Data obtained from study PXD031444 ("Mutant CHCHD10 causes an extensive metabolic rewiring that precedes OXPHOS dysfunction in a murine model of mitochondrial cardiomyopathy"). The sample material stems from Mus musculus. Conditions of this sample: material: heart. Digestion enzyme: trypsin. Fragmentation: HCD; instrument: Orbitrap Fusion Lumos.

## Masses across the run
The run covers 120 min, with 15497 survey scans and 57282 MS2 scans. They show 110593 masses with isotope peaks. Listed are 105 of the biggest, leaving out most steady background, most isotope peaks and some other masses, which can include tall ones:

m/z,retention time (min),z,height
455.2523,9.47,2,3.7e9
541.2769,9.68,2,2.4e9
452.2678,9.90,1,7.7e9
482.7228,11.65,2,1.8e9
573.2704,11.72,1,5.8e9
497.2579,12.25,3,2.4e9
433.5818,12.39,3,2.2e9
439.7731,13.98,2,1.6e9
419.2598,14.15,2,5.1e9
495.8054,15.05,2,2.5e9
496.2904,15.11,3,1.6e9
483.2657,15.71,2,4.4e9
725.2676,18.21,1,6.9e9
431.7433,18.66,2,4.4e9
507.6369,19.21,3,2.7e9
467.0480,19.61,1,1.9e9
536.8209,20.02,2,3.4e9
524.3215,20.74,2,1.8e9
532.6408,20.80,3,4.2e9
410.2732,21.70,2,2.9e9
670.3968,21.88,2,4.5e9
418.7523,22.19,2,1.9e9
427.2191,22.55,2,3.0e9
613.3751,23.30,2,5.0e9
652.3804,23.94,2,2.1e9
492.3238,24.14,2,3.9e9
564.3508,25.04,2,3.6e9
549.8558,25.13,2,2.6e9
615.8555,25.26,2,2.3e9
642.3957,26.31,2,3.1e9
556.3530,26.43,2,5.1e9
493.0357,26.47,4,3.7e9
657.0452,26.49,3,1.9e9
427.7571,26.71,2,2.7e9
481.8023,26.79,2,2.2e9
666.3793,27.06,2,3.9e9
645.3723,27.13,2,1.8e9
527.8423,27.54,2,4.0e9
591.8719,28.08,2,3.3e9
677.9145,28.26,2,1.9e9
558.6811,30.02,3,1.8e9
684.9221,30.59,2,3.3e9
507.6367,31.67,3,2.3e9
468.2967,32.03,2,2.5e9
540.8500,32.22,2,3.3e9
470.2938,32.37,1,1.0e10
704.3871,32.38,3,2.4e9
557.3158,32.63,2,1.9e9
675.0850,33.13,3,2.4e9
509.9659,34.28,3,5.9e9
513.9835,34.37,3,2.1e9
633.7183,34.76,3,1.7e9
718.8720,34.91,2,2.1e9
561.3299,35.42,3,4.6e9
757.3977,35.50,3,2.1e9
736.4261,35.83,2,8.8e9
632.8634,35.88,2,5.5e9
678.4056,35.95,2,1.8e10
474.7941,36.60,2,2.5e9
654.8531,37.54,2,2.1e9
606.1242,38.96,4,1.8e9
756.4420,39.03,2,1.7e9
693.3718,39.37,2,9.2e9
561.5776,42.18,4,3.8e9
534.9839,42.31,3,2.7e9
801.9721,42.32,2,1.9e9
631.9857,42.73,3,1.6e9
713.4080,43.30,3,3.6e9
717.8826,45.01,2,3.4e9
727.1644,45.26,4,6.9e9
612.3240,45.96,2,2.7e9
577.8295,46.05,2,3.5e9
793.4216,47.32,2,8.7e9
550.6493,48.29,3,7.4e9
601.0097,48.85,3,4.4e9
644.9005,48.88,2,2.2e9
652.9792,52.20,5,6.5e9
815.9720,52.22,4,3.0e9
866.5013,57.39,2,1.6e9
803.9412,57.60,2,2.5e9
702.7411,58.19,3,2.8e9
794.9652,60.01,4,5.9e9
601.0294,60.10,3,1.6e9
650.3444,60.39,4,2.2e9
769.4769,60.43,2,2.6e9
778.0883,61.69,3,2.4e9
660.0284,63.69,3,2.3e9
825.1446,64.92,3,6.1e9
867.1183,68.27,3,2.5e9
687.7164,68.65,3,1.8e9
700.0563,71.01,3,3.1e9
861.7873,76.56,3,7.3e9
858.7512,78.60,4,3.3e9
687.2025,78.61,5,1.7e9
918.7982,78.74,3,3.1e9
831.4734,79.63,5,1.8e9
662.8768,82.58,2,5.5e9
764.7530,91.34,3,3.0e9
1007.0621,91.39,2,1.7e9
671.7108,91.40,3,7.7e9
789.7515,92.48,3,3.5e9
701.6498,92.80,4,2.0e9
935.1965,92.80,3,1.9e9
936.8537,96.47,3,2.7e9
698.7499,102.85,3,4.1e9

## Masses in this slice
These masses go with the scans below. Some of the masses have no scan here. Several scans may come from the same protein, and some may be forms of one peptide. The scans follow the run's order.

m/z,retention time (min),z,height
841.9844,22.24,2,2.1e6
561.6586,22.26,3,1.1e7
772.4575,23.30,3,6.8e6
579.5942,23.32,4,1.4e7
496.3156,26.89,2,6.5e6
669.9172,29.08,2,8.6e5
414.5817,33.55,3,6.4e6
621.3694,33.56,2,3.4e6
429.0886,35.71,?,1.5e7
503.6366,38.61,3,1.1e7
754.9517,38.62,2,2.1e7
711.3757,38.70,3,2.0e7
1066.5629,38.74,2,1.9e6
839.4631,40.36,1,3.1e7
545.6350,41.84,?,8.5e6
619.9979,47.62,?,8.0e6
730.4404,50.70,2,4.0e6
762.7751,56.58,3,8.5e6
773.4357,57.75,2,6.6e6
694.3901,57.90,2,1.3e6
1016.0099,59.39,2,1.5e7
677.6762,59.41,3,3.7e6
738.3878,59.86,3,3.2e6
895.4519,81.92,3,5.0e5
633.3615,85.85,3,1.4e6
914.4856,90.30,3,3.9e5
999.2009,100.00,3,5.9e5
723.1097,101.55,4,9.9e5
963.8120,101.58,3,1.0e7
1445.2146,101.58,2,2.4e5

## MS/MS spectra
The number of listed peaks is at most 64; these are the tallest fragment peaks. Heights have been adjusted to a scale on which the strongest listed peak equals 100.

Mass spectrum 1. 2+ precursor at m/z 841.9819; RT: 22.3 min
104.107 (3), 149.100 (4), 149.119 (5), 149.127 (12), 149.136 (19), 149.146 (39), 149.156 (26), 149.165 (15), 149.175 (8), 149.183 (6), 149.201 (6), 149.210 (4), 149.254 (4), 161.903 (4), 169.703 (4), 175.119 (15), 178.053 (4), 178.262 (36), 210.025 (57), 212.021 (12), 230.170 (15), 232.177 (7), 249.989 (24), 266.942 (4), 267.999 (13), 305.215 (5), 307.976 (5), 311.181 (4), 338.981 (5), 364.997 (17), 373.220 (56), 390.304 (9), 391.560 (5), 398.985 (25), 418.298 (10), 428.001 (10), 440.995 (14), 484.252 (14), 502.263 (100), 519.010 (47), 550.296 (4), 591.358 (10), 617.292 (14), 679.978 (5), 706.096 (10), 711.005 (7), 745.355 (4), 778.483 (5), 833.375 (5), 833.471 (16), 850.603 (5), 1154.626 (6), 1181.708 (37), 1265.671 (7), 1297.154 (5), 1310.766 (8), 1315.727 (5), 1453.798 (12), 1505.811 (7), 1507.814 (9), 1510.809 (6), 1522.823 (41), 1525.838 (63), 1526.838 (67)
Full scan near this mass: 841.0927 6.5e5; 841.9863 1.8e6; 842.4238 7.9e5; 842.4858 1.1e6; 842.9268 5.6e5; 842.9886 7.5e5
Peak labels:
* 175.119 = y1 +R
* 373.220 = y3 +PT
* 502.263 = y4 +E
* 617.292 = y5 +D
* 833.375 = y7 +SE
* 1265.671 = y8 +K[TMTpro]
* 418.298 = b1 +[TMTpro]-L
* 850.603 = b2 +K[TMTpro]
* 1181.708 = b5 +SED
* 591.358 = b5++
* 1310.766 = b6 +E
* 484.252 = y4-H2O
* 390.304 = a1
* 833.471 = prec-NH3++
* 305.215 = intact tag
Candidates, best first:
- [TMTpro]-LK[TMTpro]SEDEPTR [0.99]
Source protein: Transportin-1 (Tnpo1, Q8BFY9) (or a close relative)

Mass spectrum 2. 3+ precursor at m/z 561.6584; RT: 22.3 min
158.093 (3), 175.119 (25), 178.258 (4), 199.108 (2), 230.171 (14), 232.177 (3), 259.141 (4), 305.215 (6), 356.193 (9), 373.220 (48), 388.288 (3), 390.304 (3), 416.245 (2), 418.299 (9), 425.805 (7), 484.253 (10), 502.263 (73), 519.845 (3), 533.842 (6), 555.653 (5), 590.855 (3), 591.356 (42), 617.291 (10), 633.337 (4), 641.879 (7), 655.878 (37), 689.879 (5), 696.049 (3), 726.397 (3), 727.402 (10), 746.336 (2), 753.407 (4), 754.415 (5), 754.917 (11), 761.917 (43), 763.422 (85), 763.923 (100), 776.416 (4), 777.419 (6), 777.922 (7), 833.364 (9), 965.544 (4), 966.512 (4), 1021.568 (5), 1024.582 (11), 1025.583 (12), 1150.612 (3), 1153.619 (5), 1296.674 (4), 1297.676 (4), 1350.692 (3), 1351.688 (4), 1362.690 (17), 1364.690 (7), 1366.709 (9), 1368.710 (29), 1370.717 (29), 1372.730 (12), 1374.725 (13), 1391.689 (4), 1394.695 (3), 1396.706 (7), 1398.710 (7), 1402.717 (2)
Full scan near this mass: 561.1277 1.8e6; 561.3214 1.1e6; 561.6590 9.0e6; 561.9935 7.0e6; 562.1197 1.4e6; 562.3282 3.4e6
The same neutral mass as scan 1, at another charge and at about the same time. Recurring here: that scan's b1, b5++, y1, y3, y4, y5 and y7.
Peak labels:
* 175.119 = y1 +R
* 373.220 = y3 +PT
* 502.263 = y4 +E
* 617.291 = y5 +D
* 746.336 = y6 +E
* 833.364 = y7 +S
* 633.337 = y8++ +K[TMTpro]
* 418.299 = b1 +[TMTpro]-L
* 425.805 = b2++ +K[TMTpro]
* 533.842 = b4++ +SE
* 591.356 = b5++ +D
* 655.878 = b6++ +E
* 158.093 = y1-NH3
* 259.141 = y2-NH3
* 356.193 = y3-NH3
* 484.253 = y4-H2O
* 390.304 = a1
* 555.653 = prec-H2O+++
* 305.215 = intact tag
Candidates, best first:
- [TMTpro]-LK[TMTpro]SEDEPTR [0.99]
Source protein: Transportin-1 (Tnpo1, Q8BFY9) (or a close relative)

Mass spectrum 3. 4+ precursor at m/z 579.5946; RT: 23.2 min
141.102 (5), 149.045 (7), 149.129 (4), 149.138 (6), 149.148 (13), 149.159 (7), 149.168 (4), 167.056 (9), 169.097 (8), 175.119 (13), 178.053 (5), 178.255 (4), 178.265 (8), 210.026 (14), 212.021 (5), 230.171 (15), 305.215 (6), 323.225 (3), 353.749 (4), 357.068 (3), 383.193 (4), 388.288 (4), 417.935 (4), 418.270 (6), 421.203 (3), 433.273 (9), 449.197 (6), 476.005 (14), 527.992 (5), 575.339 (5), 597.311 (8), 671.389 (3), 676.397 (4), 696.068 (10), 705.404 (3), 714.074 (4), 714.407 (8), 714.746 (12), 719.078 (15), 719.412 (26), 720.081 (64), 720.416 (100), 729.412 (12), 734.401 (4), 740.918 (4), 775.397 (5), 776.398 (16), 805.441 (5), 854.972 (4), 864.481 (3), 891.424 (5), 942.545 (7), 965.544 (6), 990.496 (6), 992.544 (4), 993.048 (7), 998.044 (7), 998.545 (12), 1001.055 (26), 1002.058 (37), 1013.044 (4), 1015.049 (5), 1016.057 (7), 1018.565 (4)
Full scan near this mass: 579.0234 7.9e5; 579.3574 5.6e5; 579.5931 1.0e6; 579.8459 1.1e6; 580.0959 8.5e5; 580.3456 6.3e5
Peak labels:
* 175.119 = y1 +R
* 353.749 = y3++ +VK[TMTpro]
* 418.270 = y4++ +E
* 527.992 = y8+++
* 433.273 = b1 +[TMTpro]-Q
* 734.401 = b4 +ATE
* 676.397 = b7++ +NAK[TMTpro]
* 740.918 = b8++ +E
* 805.441 = b9++ +E
* 854.972 = b10++ +V
* 575.339 = prec-NH3++++
* 305.215 = intact tag
Candidates, best first:
- [TMTpro]-QATENAK[TMTpro]EEVK[TMTpro]R [0.90]
Source protein: Elongation factor 1-gamma (Eef1g, Q9D8N0)

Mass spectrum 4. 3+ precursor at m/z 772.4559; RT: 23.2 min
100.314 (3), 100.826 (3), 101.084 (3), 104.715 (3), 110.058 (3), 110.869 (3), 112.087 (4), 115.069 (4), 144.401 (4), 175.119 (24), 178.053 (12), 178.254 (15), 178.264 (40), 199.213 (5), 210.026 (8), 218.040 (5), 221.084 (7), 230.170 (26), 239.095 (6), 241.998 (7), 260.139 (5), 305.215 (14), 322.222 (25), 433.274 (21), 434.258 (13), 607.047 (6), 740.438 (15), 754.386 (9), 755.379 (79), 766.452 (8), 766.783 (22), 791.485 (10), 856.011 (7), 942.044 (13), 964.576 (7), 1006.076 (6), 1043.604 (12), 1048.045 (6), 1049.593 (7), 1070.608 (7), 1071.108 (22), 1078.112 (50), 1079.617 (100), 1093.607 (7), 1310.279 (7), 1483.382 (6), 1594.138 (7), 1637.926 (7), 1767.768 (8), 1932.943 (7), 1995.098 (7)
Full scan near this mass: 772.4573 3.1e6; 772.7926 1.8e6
Peak labels:
* 175.119 = y1 +R
* 964.576 = y5
* 791.485 = y8++ +NAK[TMTpro]
* 856.011 = y9++ +E
* 942.044 = y11++ +AT
* 433.274 = b1 +[TMTpro]-Q
* 766.452 = prec-H2O+++
* 766.783 = prec-NH3+++
* 112.087 = imm R-NH3
* 305.215 = intact tag
Candidates, best first:
- [TMTpro]-QATENAK[TMTpro]EEVK[TMTpro]R [0.90]
Source protein: Elongation factor 1-gamma (Eef1g, Q9D8N0)

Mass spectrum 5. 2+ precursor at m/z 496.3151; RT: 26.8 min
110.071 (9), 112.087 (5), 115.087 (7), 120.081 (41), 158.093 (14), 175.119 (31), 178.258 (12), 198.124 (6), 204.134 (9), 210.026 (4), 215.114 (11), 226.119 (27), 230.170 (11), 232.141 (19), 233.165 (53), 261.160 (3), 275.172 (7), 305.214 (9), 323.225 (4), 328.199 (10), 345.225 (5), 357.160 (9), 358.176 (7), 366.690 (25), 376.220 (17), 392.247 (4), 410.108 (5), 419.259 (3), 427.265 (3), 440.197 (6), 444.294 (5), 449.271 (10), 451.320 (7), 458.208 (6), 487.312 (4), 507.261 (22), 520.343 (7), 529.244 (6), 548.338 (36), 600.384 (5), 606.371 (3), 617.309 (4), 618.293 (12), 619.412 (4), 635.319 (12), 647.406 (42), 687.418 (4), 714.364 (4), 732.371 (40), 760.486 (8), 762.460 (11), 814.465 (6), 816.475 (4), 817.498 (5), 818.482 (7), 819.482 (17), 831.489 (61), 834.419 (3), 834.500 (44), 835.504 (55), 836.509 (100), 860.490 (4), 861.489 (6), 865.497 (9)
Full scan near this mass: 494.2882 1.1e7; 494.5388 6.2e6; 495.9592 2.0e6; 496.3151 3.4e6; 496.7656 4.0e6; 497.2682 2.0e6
Peak labels:
* 175.119 = y1 +R
* 232.141 = y2 +G
* 345.225 = y3 +L
* 444.294 = y4 +V
* 600.384 = y6 +GV
* 392.247 = b1 +[TMTpro]-S
* 449.271 = b2 +G
* 548.338 = b3 +V
* 647.406 = b4 +V
* 760.486 = b5 +L
* 158.093 = y1-NH3
* 215.114 = y2-NH3
* 328.199 = y3-NH3
* 427.265 = y4-NH3
* 520.343 = a3
* 619.412 = a4
* 487.312 = prec-H2O++
* 112.087 = imm R-NH3
* 305.214 = intact tag
Candidates, best first:
- [TMTpro]-SGVVLGR [0.99]
Source protein: Epimerase family protein SDR39U1 (Sdr39u1, Q5M8N4)

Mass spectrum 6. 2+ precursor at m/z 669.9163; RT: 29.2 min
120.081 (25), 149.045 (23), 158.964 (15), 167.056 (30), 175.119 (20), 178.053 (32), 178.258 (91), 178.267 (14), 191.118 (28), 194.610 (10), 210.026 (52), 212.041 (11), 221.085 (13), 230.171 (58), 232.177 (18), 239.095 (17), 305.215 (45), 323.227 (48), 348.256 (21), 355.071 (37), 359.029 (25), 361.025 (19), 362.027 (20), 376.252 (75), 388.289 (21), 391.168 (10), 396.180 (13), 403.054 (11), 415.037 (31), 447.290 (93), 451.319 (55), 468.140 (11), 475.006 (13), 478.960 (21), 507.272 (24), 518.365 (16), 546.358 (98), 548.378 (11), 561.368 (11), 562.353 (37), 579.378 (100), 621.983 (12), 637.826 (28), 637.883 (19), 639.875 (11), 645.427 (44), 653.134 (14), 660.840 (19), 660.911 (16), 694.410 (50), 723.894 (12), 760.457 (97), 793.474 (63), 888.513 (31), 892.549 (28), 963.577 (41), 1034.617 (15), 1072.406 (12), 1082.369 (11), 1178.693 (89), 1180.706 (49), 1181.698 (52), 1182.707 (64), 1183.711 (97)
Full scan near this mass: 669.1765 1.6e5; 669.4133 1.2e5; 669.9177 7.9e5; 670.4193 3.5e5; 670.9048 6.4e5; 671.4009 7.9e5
Peak labels:
* 451.319 = y1 +K[TMTpro]
* 579.378 = y2 +Q
* 694.410 = y3 +D
* 793.474 = y4 +V
* 892.549 = y5 +V
* 963.577 = y6 +A
* 376.252 = b1 +[TMTpro]-A
* 447.290 = b2 +A
* 546.358 = b3 +V
* 645.427 = b4 +V
* 760.457 = b5 +D
* 888.513 = b6 +Q
* 561.368 = y2-H2O
* 562.353 = y2-NH3
* 348.256 = a1
* 518.365 = a3
* 660.911 = prec-H2O++
* 305.215 = intact tag
Candidates, best first:
- [TMTpro]-AAVVDQK[TMTpro] [0.99]
Source protein: Mitochondrial mRNA pseudouridine synthase Rpusd3 (Rpusd3, Q14AI6)

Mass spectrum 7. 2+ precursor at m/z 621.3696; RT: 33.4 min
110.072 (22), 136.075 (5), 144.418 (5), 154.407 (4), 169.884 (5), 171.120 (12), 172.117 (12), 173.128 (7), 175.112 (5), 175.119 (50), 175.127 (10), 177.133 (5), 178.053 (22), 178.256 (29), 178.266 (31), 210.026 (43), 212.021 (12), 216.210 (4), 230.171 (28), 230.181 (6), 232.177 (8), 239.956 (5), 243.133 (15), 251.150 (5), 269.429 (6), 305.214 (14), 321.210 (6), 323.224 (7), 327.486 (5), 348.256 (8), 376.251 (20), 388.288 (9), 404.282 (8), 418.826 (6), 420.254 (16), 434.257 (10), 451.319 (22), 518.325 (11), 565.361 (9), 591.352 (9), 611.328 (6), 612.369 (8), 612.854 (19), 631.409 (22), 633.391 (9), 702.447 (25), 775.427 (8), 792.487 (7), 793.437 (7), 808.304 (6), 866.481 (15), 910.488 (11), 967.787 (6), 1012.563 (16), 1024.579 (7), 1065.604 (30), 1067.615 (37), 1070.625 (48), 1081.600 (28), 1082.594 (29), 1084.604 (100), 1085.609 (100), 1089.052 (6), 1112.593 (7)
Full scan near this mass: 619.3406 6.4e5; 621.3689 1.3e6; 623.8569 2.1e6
Peak labels:
* 175.119 = y1 +R
* 611.328 = y5
* 866.481 = y8 +AAL
* 376.251 = b1 +[TMTpro]-A
* 518.325 = b3 +AA
* 631.409 = b4 +L
* 702.447 = b5 +A
* 420.254 = b6++ +H
* 1067.615 = b8 +LD
* 348.256 = a1
* 612.854 = prec-NH3++
* 110.072 = imm H
* 305.214 = intact tag
Candidates, best first:
- [TMTpro]-AAALAHLDR [0.98]
Source protein: Amine oxidase [copper-containing] 3 (Aoc3, O70423) (or a close relative)

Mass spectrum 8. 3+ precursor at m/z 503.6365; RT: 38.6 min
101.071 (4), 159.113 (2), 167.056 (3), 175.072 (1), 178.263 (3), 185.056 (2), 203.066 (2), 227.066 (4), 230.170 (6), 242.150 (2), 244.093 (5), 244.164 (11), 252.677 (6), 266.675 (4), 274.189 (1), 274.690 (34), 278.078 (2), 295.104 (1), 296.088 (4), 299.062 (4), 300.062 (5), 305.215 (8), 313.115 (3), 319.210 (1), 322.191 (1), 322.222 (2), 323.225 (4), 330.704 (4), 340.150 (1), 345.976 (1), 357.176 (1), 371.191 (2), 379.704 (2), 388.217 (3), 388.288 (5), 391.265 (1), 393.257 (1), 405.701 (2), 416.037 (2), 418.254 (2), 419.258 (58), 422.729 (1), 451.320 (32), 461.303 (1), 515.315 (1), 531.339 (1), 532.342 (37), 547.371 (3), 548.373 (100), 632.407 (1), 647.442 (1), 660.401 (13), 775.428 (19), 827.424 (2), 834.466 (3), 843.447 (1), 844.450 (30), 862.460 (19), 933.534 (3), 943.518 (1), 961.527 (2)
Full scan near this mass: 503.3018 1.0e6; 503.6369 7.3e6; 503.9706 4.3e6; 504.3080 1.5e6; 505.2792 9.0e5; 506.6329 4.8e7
Peak labels:
* 451.320 = y1 +K[TMTpro]
* 548.373 = y2 +P
* 274.690 = y2++
* 647.442 = y3 +V
* 419.258 = b1 +[TMTpro]-N
* 532.342 = b2 +I
* 660.401 = b3 +Q
* 775.428 = b4 +D
* 862.460 = b5 +S
* 961.527 = b6 +V
* 515.315 = b2-NH3
* 844.450 = b5-H2O
* 943.518 = b6-H2O
* 391.265 = a1
* 632.407 = a3
* 834.466 = a5
* 933.534 = a6
* 175.072 = internal DS-CO
* 185.056 = internal DS-H2O
* 203.066 = internal DS
* 242.150 = internal IQ
* 244.093 = internal QD
* 357.176 = internal IQD
* 101.071 = imm Q
* 305.215 = intact tag
Candidates, best first:
- [TMTpro]-NIQDSVPK[TMTpro] [0.99]
Source protein: Dynamin-1-like protein (Dnm1l, Q8K1M6)

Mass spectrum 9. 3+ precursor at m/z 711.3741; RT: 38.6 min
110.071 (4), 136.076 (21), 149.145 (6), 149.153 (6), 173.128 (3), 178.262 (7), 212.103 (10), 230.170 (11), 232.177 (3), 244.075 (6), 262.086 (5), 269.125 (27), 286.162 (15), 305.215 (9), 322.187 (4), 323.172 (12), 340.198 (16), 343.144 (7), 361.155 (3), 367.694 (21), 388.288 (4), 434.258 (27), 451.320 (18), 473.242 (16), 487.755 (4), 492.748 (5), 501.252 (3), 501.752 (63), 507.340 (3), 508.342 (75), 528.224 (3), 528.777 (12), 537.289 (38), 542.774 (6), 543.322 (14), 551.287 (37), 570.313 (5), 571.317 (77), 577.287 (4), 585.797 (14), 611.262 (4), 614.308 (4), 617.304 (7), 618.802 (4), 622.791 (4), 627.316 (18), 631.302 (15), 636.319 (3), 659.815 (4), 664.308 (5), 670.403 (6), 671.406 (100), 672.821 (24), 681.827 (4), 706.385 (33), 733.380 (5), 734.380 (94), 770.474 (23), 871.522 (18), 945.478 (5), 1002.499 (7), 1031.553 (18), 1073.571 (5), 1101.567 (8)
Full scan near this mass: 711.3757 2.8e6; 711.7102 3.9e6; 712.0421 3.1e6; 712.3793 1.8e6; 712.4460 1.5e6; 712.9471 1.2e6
Peak labels:
* 451.320 = y1 +K[TMTpro]
* 508.342 = y2 +G
* 671.406 = y3 +Y
* 770.474 = y4 +V
* 871.522 = y5 +T
* 1031.553 = y6 +C[Carbamidomethyl]
* 434.258 = b1 +[TMTpro]-E
* 571.317 = b2 +H
* 286.162 = b2++
* 734.380 = b3 +Y
* 367.694 = b3++
* 945.478 = b5 +PN
* 473.242 = b5++
* 1002.499 = b6 +G
* 501.752 = b6++
* 1101.567 = b7 +V
* 551.287 = b7++
* 631.302 = b8++ +C[Carbamidomethyl]
* 681.827 = b9++ +T
* 492.748 = b6-H2O++
* 542.774 = b7-NH3++
* 622.791 = b8-NH3++
* 672.821 = b9-H2O++
* 543.322 = a2
* 706.385 = a3
* 1073.571 = a7
* 212.103 = internal PN
* 244.075 = internal C[Carbamidomethyl]T-H2O
* 262.086 = internal C[Carbamidomethyl]T
* 269.125 = internal PNG
* 343.144 = internal VC[Carbamidomethyl]T-H2O
* 361.155 = internal VC[Carbamidomethyl]T
* 528.224 = internal PNGVC[Carbamidomethyl]
* 110.071 = imm H
* 136.076 = imm Y
* 305.215 = intact tag
Candidates, best first:
- [TMTpro]-EHYPNGVC[Carbamidomethyl]TVYGK[TMTpro] [0.99]
Source protein: F-actin-capping protein subunit alpha-2 (Capza2, P47754)

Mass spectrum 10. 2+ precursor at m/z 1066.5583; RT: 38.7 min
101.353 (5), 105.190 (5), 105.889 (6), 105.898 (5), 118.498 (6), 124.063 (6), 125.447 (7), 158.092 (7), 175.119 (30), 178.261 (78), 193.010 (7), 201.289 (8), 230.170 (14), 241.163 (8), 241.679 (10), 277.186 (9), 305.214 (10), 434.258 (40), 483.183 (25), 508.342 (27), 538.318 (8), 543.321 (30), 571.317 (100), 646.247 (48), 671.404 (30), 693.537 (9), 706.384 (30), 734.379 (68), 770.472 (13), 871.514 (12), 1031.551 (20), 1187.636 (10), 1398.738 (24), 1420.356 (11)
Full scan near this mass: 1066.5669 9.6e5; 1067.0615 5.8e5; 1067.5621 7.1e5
Same neutral mass as scan 9, in a different charge state and at about the same time. Recurring here: that scan's b1, b2, b3, y2, y3, y4, y5 and y6.
Peak labels:
* 508.342 = y2 +GK[TMTpro]
* 671.404 = y3 +Y
* 770.472 = y4 +V
* 871.514 = y5 +T
* 1031.551 = y6 +C[Carbamidomethyl]
* 1187.636 = y8 +GV
* 1398.738 = y10 +PN
* 434.258 = b1 +[TMTpro]-E
* 571.317 = b2 +H
* 734.379 = b3 +Y
* 543.321 = a2
* 706.384 = a3
* 305.214 = intact tag
Candidates, best first:
- [TMTpro]-EHYPNGVC[Carbamidomethyl]TVYGK[TMTpro] [0.99]
Source protein: F-actin-capping protein subunit alpha-2 (Capza2, P47754)

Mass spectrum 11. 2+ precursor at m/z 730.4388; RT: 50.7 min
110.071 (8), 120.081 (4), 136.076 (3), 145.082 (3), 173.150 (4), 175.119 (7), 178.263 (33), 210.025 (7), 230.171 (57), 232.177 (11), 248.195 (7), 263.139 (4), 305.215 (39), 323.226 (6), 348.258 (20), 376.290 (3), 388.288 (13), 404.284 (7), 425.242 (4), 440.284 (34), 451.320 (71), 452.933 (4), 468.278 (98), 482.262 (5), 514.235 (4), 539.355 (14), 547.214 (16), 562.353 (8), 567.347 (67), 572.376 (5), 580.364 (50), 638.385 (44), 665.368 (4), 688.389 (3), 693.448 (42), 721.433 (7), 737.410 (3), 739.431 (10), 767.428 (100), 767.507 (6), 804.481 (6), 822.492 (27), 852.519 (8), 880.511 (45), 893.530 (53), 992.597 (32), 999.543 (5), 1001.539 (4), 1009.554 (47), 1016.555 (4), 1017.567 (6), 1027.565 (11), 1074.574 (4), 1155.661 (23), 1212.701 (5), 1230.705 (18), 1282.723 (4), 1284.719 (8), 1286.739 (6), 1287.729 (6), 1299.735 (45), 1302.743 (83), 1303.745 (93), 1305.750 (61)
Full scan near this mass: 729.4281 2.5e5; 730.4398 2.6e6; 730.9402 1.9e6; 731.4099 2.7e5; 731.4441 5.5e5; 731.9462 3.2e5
Peak labels:
* 451.320 = y1 +K[TMTpro]
* 580.364 = y2 +E
* 693.448 = y3 +I
* 822.492 = y4 +E
* 893.530 = y5 +A
* 992.597 = y6 +V
* 468.278 = b1 +[TMTpro]-Y
* 567.347 = b2 +V
* 638.385 = b3 +A
* 767.428 = b4 +E
* 880.511 = b5 +I
* 1009.554 = b6 +E
* 562.353 = y2-H2O
* 804.481 = y4-H2O
* 440.284 = a1
* 539.355 = a2
* 739.431 = a4
* 852.519 = a5
* 721.433 = prec-H2O++
* 136.076 = imm Y
* 305.215 = intact tag
Candidates, best first:
- [TMTpro]-YVAEIEK[TMTpro] [0.99]
Source protein: Proteasome subunit alpha type-7 (Psma7, Q9Z2U0)

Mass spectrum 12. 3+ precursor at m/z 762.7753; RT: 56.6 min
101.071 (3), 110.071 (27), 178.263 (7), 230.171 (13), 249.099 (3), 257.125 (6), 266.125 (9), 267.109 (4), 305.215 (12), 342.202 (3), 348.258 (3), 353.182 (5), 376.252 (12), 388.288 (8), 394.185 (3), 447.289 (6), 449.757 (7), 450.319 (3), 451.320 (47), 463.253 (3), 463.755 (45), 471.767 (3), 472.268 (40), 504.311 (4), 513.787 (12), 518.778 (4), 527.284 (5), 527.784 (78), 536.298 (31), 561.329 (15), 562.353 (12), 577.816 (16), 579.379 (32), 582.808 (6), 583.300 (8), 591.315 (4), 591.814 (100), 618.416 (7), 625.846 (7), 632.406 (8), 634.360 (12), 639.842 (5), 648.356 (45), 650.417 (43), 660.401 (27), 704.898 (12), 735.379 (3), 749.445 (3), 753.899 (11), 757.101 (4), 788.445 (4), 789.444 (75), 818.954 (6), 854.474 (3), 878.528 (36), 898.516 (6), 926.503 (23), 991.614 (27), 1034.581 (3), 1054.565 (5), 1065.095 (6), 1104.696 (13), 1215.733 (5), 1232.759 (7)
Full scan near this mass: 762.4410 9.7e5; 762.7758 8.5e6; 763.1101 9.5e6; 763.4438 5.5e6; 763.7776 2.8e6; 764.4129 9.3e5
Peak labels:
* 451.320 = y1 +K[TMTpro]
* 579.379 = y2 +Q
* 878.528 = y5 +LEG
* 991.614 = y6 +L
* 376.252 = b1 +[TMTpro]-A
* 648.356 = b9++
* 704.898 = b10++ +L
* 854.474 = b13++ +LEG
* 562.353 = y2-NH3
* 639.842 = b9-NH3++
* 348.258 = a1
* 757.101 = prec-NH3+++
* 101.071 = imm Q
* 305.215 = intact tag
Candidates, best first:
- [TMTpro]-AVFGERAIM[Oxidation]LLEGQK[TMTpro] [0.35]
- [TMTpro]-AVFGERAM[Oxidation]ILLEGQK[TMTpro] [0.05]
- other [0.60]
The order of two neighbouring residues is in doubt.
Source protein: Epimerase family protein SDR39U1 (Sdr39u1, Q5M8N4), if the peptide is right

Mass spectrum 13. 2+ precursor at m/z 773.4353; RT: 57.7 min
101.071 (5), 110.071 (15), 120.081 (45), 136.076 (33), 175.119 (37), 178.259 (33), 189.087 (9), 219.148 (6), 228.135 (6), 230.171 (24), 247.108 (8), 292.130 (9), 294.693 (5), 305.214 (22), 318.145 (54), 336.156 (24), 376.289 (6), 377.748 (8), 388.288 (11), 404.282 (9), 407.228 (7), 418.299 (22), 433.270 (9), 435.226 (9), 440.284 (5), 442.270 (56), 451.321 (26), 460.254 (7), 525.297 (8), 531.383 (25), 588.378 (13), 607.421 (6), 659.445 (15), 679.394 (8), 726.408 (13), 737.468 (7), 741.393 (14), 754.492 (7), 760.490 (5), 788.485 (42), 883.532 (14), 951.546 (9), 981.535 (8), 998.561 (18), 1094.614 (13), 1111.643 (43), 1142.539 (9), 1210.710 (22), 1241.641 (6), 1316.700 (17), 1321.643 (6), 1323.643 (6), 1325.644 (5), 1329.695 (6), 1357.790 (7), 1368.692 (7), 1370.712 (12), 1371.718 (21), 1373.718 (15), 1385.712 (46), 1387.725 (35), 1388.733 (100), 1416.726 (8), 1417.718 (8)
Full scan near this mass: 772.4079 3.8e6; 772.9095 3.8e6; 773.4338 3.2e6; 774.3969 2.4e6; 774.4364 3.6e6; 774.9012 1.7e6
Peak labels:
* 175.119 = y1 +R
* 607.421 = y2 +K[TMTpro]
* 754.492 = y3 +F
* 883.532 = y4 +E
* 998.561 = y5 +D
* 1111.643 = y6 +L
* 1210.710 = y7 +V
* 1357.790 = y8 +F
* 679.394 = y8++
* 189.087 = b2 +ST
* 336.156 = b3 +F
* 435.226 = b4 +V
* 737.468 = y3-NH3
* 981.535 = y5-NH3
* 1094.614 = y6-NH3
* 318.145 = b3-H2O
* 407.228 = a4
* 120.081 = imm F
* 305.214 = intact tag
Candidates, best first:
- STFVLDEFK[TMTpro]R [0.99]
Source protein: Elongation factor 1-gamma (Eef1g, Q9D8N0)

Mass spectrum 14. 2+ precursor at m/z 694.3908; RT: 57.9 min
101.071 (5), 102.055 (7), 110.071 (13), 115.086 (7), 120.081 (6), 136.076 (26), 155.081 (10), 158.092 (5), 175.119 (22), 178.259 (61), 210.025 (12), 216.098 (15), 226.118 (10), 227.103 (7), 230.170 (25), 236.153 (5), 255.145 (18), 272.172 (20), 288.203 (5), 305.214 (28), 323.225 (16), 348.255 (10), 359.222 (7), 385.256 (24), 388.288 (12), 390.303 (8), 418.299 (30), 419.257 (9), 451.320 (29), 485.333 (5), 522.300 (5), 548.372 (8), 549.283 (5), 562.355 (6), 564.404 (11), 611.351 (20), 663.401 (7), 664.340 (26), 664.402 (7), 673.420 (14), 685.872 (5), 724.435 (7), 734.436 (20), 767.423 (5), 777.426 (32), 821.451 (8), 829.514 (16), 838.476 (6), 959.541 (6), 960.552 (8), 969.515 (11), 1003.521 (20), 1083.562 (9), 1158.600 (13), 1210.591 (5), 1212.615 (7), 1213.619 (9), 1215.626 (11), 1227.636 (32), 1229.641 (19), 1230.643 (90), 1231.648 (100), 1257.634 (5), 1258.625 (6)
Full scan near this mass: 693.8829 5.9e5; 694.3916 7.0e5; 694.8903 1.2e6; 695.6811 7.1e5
Peak labels:
* 175.119 = y1 +R
* 272.172 = y2 +P
* 385.256 = y3 +I
* 611.351 = y5 +PE
* 724.435 = y6 +L
* 838.476 = y7 +N
* 969.515 = y8 +M
* 419.257 = b1 +[TMTpro]-N
* 664.340 = b3 +MN
* 777.426 = b4 +L
* 1003.521 = b6 +PE
* 158.092 = y1-NH3
* 255.145 = y2-NH3
* 821.451 = y7-NH3
* 522.300 = a2
* 685.872 = prec-NH3++
* 102.055 = imm E
* 305.214 = intact tag
Candidates, best first:
- [TMTpro]-NMNLPEIPR [0.99]
Source protein: AP-3 complex subunit sigma-1 (Ap3s1, Q9DCR2)

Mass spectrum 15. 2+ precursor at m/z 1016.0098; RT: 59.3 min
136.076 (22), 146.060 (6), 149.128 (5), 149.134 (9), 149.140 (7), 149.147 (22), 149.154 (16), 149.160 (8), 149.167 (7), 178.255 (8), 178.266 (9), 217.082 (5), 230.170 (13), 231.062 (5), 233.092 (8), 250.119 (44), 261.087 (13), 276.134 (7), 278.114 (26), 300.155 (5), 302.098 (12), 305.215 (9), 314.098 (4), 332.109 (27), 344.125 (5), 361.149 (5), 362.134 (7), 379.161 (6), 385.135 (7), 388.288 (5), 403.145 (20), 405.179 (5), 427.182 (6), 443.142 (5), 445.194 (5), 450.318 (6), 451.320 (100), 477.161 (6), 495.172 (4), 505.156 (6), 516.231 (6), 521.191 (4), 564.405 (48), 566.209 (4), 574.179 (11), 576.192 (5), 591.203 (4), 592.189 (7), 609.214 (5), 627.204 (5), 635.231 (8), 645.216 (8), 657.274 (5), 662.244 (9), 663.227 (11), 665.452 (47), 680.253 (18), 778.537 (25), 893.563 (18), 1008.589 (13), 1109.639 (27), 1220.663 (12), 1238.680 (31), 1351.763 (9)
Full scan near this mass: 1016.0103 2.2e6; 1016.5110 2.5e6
Peak labels:
* 451.320 = y1 +K[TMTpro]
* 564.405 = y2 +I
* 665.452 = y3 +T
* 778.537 = y4 +L
* 893.563 = y5 +D
* 1008.589 = y6 +D
* 1109.639 = y7 +T
* 1238.680 = y8 +E
* 1351.763 = y9 +I
* 278.114 = b2 +NY
* 379.161 = b3 +T
* 609.214 = b5 +DD
* 680.253 = b6 +A
* 1220.663 = y8-H2O
* 261.087 = b2-NH3
* 361.149 = b3-H2O
* 362.134 = b3-NH3
* 477.161 = b4-NH3
* 591.203 = b5-H2O
* 592.189 = b5-NH3
* 662.244 = b6-H2O
* 663.227 = b6-NH3
* 250.119 = a2
* 217.082 = internal TD
* 231.062 = internal DD
* 300.155 = internal DAI
* 302.098 = internal DDA
* 314.098 = internal TDD-H2O
* 332.109 = internal TDD
* 403.145 = internal TDDA
* 445.194 = internal TDDL
* 495.172 = internal YTDD
* 136.076 = imm Y
* 305.215 = intact tag
Candidates, best first:
- NYTDDAIETDDLTIK[TMTpro] [0.99]
Source protein: Proteasome subunit alpha type-7 (Psma7, Q9Z2U0)

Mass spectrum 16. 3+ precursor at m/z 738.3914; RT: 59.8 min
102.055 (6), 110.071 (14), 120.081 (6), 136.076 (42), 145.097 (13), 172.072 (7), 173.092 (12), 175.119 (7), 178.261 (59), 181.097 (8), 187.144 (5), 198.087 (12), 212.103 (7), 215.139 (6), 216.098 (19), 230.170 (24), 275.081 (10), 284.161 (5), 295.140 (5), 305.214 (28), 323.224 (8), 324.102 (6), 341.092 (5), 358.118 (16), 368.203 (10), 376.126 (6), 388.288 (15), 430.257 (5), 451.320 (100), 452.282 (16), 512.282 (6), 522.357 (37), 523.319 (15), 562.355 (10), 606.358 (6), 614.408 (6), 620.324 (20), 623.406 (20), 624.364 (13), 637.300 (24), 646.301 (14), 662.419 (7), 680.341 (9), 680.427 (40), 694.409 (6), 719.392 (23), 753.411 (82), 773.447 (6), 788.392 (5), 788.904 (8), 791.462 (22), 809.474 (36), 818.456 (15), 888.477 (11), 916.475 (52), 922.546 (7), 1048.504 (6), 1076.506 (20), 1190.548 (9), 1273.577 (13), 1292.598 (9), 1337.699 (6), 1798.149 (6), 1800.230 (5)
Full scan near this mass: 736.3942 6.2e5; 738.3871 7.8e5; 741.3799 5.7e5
Peak labels:
* 451.320 = y1 +K[TMTpro]
* 522.357 = y2 +A
* 623.406 = y3 +T
* 680.427 = y4 +G
* 809.474 = y5 +E
* 922.546 = y6 +I
* 452.282 = b1 +[TMTpro]-F
* 523.319 = b2 +A
* 624.364 = b3 +T
* 753.411 = b4 +E
* 916.475 = b5 +Y
* 1076.506 = b6 +C[Carbamidomethyl]
* 1190.548 = b7 +N
* 662.419 = y4-H2O
* 791.462 = y5-H2O
* 606.358 = b3-H2O
* 1273.577 = b8-H2O
* 888.477 = a5
* 1048.504 = a6
* 145.097 = internal AT-CO
* 173.092 = internal AT
* 187.144 = internal TI-CO
* 198.087 = internal NT-H2O
* 215.139 = internal TI
* 216.098 = internal NT
* 275.081 = internal C[Carbamidomethyl]N
* 324.102 = internal YC[Carbamidomethyl]
* 358.118 = internal C[Carbamidomethyl]NT-H2O
* 376.126 = internal C[Carbamidomethyl]NT
* 102.055 = imm E
* 120.081 = imm F
* 136.076 = imm Y
* 305.214 = intact tag
Candidates, best first:
- [TMTpro]-FATEYC[Carbamidomethyl]NTIEGTAK[TMTpro] [0.90]
Source protein: Dynamin-1-like protein (Dnm1l, Q8K1M6)

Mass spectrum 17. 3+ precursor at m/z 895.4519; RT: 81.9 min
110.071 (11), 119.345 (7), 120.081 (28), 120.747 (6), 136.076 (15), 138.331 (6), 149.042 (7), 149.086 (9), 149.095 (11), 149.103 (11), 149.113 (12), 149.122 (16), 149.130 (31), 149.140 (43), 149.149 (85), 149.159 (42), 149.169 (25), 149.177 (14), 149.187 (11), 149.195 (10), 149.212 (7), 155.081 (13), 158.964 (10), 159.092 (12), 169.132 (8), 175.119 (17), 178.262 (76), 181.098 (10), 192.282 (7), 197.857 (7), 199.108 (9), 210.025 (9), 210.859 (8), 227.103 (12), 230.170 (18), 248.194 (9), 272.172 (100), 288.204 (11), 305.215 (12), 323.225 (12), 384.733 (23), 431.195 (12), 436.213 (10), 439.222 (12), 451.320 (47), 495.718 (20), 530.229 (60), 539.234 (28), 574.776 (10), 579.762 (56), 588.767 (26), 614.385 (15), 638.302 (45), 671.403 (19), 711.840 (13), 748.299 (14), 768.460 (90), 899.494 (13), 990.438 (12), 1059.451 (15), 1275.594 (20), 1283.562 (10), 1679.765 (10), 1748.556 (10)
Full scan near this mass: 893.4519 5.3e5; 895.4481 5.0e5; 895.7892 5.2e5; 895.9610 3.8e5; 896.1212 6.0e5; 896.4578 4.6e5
Peak labels:
* 451.320 = y1 +K[TMTpro]
* 614.385 = y2 +Y
* 671.403 = y3 +G
* 768.460 = y4 +P
* 384.733 = y4++
* 899.494 = y5 +M
* 748.299 = b7
* 431.195 = b8++ +L
* 990.438 = b9 +E
* 495.718 = b9++
* 539.234 = b10++ +S
* 588.767 = b11++ +V
* 1275.594 = b12 +V
* 638.302 = b12++
* 711.840 = b13++ +F
* 1059.451 = b10-H2O
* 530.229 = b10-H2O++
* 579.762 = b11-H2O++
* 155.081 = internal PG
* 110.071 = imm H
* 120.081 = imm F
* 136.076 = imm Y
* 305.215 = intact tag
Candidates, best first:
- HTHEGDALESVVFIYSMPGYK[TMTpro] [0.99]
Source protein: Twinfilin-2 (Twf2, Q9Z0P5)

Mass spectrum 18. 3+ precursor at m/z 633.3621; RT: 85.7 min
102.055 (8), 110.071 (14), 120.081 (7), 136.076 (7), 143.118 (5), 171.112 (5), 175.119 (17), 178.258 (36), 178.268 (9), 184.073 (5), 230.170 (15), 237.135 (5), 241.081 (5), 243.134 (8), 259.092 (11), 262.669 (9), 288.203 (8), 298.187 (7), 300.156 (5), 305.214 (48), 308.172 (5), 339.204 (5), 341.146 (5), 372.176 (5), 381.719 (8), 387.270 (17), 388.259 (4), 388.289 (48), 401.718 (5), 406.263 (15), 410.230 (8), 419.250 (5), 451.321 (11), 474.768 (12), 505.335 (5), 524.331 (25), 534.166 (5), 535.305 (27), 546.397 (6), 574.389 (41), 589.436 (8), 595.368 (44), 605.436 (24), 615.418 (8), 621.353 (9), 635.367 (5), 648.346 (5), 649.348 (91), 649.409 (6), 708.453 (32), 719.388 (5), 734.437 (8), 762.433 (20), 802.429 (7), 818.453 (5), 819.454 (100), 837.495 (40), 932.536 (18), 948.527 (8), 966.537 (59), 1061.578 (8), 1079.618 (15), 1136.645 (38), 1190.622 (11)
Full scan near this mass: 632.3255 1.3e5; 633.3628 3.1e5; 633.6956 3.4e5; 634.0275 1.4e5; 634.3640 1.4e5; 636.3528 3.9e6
Peak labels:
* 175.119 = y1 +R
* 288.203 = y2 +L
* 387.270 = y3 +V
* 524.331 = y4 +H
* 262.669 = y4++
* 595.368 = y5 +A
* 298.187 = y5++
* 708.453 = y6 +L
* 837.495 = y7 +E
* 419.250 = y7++
* 966.537 = y8 +E
* 1079.618 = y9 +L
* 1136.645 = y10 +G
* 406.263 = b1 +[TMTpro]-T
* 535.305 = b2 +E
* 649.348 = b3 +N
* 762.433 = b4 +L
* 819.454 = b5 +G
* 932.536 = b6 +L
* 1061.578 = b7 +E
* 1190.622 = b8 +E
* 948.527 = y8-H2O
* 474.768 = y8-H2O++
* 802.429 = b5-NH3
* 621.353 = a3
* 734.437 = a4
* 143.118 = internal LG-CO
* 171.112 = internal LG
* 237.135 = internal HV
* 241.081 = internal EE-H2O
* 243.134 = internal LE
* 259.092 = internal EE
* 300.156 = internal GLE
* 308.172 = internal AHV
* 372.176 = internal LEE
* 102.055 = imm E
* 110.071 = imm H
* 305.214 = intact tag
Candidates, best first:
- [TMTpro]-TENLGLEELAHVLR [0.99]
Source protein: Mitochondrial mRNA pseudouridine synthase Rpusd3 (Rpusd3, Q14AI6)

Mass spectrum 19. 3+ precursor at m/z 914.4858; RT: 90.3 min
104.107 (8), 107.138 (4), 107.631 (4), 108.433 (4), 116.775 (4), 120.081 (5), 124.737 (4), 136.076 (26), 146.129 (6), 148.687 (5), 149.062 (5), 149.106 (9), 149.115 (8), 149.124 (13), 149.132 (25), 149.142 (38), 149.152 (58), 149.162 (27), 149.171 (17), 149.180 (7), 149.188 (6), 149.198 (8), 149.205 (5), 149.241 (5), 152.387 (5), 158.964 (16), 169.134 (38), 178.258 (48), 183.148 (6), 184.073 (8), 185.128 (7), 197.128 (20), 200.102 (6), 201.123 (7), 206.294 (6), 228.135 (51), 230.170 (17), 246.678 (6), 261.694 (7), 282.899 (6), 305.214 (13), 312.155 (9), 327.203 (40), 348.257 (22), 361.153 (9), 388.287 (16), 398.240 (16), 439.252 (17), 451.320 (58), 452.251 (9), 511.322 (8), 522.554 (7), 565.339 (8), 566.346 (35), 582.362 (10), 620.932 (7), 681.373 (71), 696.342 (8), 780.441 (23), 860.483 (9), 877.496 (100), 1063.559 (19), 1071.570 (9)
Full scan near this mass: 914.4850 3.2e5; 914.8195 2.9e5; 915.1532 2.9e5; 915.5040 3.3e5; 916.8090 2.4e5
Peak labels:
* 451.320 = y1 +K[TMTpro]
* 566.346 = y2 +D
* 681.373 = y3 +D
* 780.441 = y4 +V
* 877.496 = y5 +P
* 439.252 = y5++
* 1063.559 = y7 +GE
* 228.135 = b2 +IN
* 327.203 = b3 +V
* 511.322 = b5 +LA
* 582.362 = b6 +A
* 565.339 = b6-NH3
* 169.134 = internal PV-CO
* 185.128 = internal LA
* 197.128 = internal PV
* 200.102 = internal AQ
* 201.123 = internal SL
* 312.155 = internal PVD
* 398.240 = internal NVLA
* 136.076 = imm Y
* 305.214 = intact tag
Candidates, best first:
- INVLAAQYQSLLNSYGEPVDDK[TMTpro] [0.90]
Source protein: Dynamin-1-like protein (Dnm1l, Q8K1M6)

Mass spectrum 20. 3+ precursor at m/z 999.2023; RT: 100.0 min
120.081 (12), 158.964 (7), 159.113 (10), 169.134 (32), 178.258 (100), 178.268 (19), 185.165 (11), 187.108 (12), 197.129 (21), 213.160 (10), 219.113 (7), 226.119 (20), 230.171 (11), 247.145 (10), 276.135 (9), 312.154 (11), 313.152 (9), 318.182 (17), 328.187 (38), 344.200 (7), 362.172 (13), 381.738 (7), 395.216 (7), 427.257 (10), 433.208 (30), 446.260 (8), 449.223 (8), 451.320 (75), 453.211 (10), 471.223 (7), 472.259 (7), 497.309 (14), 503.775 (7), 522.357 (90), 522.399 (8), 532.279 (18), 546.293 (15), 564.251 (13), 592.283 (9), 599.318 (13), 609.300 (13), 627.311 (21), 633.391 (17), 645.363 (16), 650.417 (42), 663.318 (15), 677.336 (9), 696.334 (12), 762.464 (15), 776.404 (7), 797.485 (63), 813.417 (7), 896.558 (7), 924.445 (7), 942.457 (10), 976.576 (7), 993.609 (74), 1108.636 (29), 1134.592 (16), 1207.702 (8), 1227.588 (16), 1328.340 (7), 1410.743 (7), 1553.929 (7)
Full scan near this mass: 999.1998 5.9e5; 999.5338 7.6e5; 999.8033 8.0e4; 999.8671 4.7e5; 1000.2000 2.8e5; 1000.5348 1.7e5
Peak labels:
* 451.320 = y1 +K[TMTpro]
* 522.357 = y2 +A
* 650.417 = y3 +Q
* 797.485 = y4 +F
* 896.558 = y5 +V
* 993.609 = y6 +P
* 497.309 = y6++
* 1108.636 = y7 +D
* 1207.702 = y8 +V
* 213.160 = b2 +VI
* 328.187 = b3 +D
* 427.257 = b4 +V
* 645.363 = b6 +FA
* 776.404 = b7 +M
* 633.391 = y3-NH3
* 976.576 = y6-NH3
* 185.165 = a2
* 159.113 = internal VS-CO
* 169.134 = internal PV-CO
* 187.108 = internal VS
* 197.129 = internal PV
* 219.113 = internal FA
* 226.119 = internal PQ
* 247.145 = internal VF
* 276.135 = internal FQ
* 312.154 = internal VDP
* 313.152 = internal PQS
* 318.182 = internal VFA
* 344.200 = internal PVF
* 362.172 = internal DVF
* 433.208 = internal DVFA
* 449.223 = internal VFAM
* 471.223 = internal PQSGT
* 472.259 = internal PVFQ
* 120.081 = imm F
Candidates, best first:
- VIDVFAMPQSGTGVSVEAVDPVFQAK[TMTpro] [0.99]
Source protein: 26S proteasome non-ATPase regulatory subunit 14 (Psmd14, O35593)

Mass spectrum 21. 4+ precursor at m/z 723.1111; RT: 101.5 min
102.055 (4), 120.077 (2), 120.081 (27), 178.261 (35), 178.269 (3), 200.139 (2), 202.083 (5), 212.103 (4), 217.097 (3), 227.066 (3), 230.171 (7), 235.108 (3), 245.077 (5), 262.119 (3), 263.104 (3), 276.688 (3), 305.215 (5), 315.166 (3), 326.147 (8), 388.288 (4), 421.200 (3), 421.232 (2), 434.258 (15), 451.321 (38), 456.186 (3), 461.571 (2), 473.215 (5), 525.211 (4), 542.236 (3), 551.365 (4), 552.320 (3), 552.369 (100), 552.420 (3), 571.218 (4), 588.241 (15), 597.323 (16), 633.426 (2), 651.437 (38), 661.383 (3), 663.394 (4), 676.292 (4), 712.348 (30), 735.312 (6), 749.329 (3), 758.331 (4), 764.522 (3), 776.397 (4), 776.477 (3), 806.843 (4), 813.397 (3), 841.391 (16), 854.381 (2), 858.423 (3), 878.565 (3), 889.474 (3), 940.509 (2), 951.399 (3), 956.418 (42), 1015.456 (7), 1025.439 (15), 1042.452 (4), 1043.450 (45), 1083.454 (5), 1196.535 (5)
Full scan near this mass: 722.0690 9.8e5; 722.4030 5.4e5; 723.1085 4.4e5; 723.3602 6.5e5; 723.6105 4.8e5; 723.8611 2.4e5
Peak labels:
* 451.321 = y1 +K[TMTpro]
* 552.369 = y2 +T
* 276.688 = y2++
* 651.437 = y3 +V
* 764.522 = y4 +L
* 878.565 = y5 +N
* 434.258 = b1 +[TMTpro]-E
* 597.323 = b2 +Y
* 712.348 = b3 +D
* 841.391 = b4 +E
* 956.418 = b5 +D
* 1043.450 = b6 +S
* 633.426 = y3-H2O
* 1025.439 = b6-H2O
* 813.397 = a4
* 1015.456 = a6
* 202.083 = internal SN
* 212.103 = internal PGG
* 217.097 = internal FS-H2O
* 227.066 = internal DE-H2O
* 235.108 = internal FS
* 245.077 = internal DE
* 262.119 = internal NF
* 263.104 = internal FD
* 315.166 = internal SNL
* 326.147 = internal PGGN
* 473.215 = internal PGGNF
* 588.241 = internal PGGNFD
* 102.055 = imm E
* 120.081 = imm F
* 305.215 = intact tag
Candidates, best first:
- [TMTpro]-EYDEDSPGGNFDFFSNLVTK[TMTpro] [0.99]
Source protein: Epimerase family protein SDR39U1 (Sdr39u1, Q5M8N4)

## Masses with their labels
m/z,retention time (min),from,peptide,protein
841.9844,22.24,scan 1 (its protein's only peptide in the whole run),[TMTpro]-LK[TMTpro]SEDEPTR,Tnpo1 (or a close relative) (rests on one peptide)
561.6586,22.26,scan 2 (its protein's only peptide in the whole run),[TMTpro]-LK[TMTpro]SEDEPTR,Tnpo1 (or a close relative) (rests on one peptide)
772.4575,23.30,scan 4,[TMTpro]-QATENAK[TMTpro]EEVK[TMTpro]R,Eef1g
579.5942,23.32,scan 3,[TMTpro]-QATENAK[TMTpro]EEVK[TMTpro]R,Eef1g
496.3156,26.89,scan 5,[TMTpro]-SGVVLGR,Sdr39u1
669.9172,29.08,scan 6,[TMTpro]-AAVVDQK[TMTpro],Rpusd3
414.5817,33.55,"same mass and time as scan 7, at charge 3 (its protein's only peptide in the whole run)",[TMTpro]-AAALAHLDR,Aoc3 (or a close relative) (rests on one peptide)
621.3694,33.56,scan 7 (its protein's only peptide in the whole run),[TMTpro]-AAALAHLDR,Aoc3 (or a close relative) (rests on one peptide)
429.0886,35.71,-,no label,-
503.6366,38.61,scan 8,[TMTpro]-NIQDSVPK[TMTpro],Dnm1l
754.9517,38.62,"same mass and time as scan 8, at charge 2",[TMTpro]-NIQDSVPK[TMTpro],Dnm1l
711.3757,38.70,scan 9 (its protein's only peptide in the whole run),[TMTpro]-EHYPNGVC[Carbamidomethyl]TVYGK[TMTpro],Capza2 (rests on one peptide)
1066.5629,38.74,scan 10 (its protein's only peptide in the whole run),[TMTpro]-EHYPNGVC[Carbamidomethyl]TVYGK[TMTpro],Capza2 (rests on one peptide)
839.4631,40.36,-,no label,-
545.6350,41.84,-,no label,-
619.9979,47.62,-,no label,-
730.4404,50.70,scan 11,[TMTpro]-YVAEIEK[TMTpro],Psma7
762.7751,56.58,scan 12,[TMTpro]-AVFGERAIM[Oxidation]LLEGQK[TMTpro] (only a guess),"Sdr39u1, if the peptide is right"
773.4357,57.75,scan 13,STFVLDEFK[TMTpro]R,Eef1g
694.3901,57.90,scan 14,[TMTpro]-NMNLPEIPR,Ap3s1
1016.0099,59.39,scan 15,NYTDDAIETDDLTIK[TMTpro],Psma7
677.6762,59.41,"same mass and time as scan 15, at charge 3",NYTDDAIETDDLTIK[TMTpro],Psma7
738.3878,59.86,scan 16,[TMTpro]-FATEYC[Carbamidomethyl]NTIEGTAK[TMTpro],Dnm1l
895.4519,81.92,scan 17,HTHEGDALESVVFIYSMPGYK[TMTpro],Twf2
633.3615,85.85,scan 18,[TMTpro]-TENLGLEELAHVLR,Rpusd3
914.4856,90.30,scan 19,INVLAAQYQSLLNSYGEPVDDK[TMTpro],Dnm1l
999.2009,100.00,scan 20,VIDVFAMPQSGTGVSVEAVDPVFQAK[TMTpro],Psmd14
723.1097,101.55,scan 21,[TMTpro]-EYDEDSPGGNFDFFSNLVTK[TMTpro],Sdr39u1
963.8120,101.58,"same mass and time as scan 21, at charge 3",[TMTpro]-EYDEDSPGGNFDFFSNLVTK[TMTpro],Sdr39u1
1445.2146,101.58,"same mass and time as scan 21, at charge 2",[TMTpro]-EYDEDSPGGNFDFFSNLVTK[TMTpro],Sdr39u1

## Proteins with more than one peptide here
- Scans 3, 4 and 13: 2 peptides of Elongation factor 1-gamma (Eef1g, Q9D8N0). These scans cover residues 126-137 and 286-295 of its 437 residues.
- Scans 5 and 21: 2 peptides of Epimerase family protein SDR39U1 (Sdr39u1, Q5M8N4). These scans cover residues 119-138 and 157-163 of its 293 residues. Scan 12 may belong here too.
- Scans 6 and 18: 2 peptides of Mitochondrial mRNA pseudouridine synthase Rpusd3 (Rpusd3, Q14AI6). These scans cover residues 60-80 of its 344 residues.
- Scans 8, 16 and 19: 3 peptides of Dynamin-1-like protein (Dnm1l, Q8K1M6). These scans cover residues 308-329, 340-353 and 661-668 of its 736 residues.
- Scans 11 and 15: 2 peptides of Proteasome subunit alpha type-7 (Psma7, Q9Z2U0). These scans cover residues 175-189 and 228-234 of its 248 residues.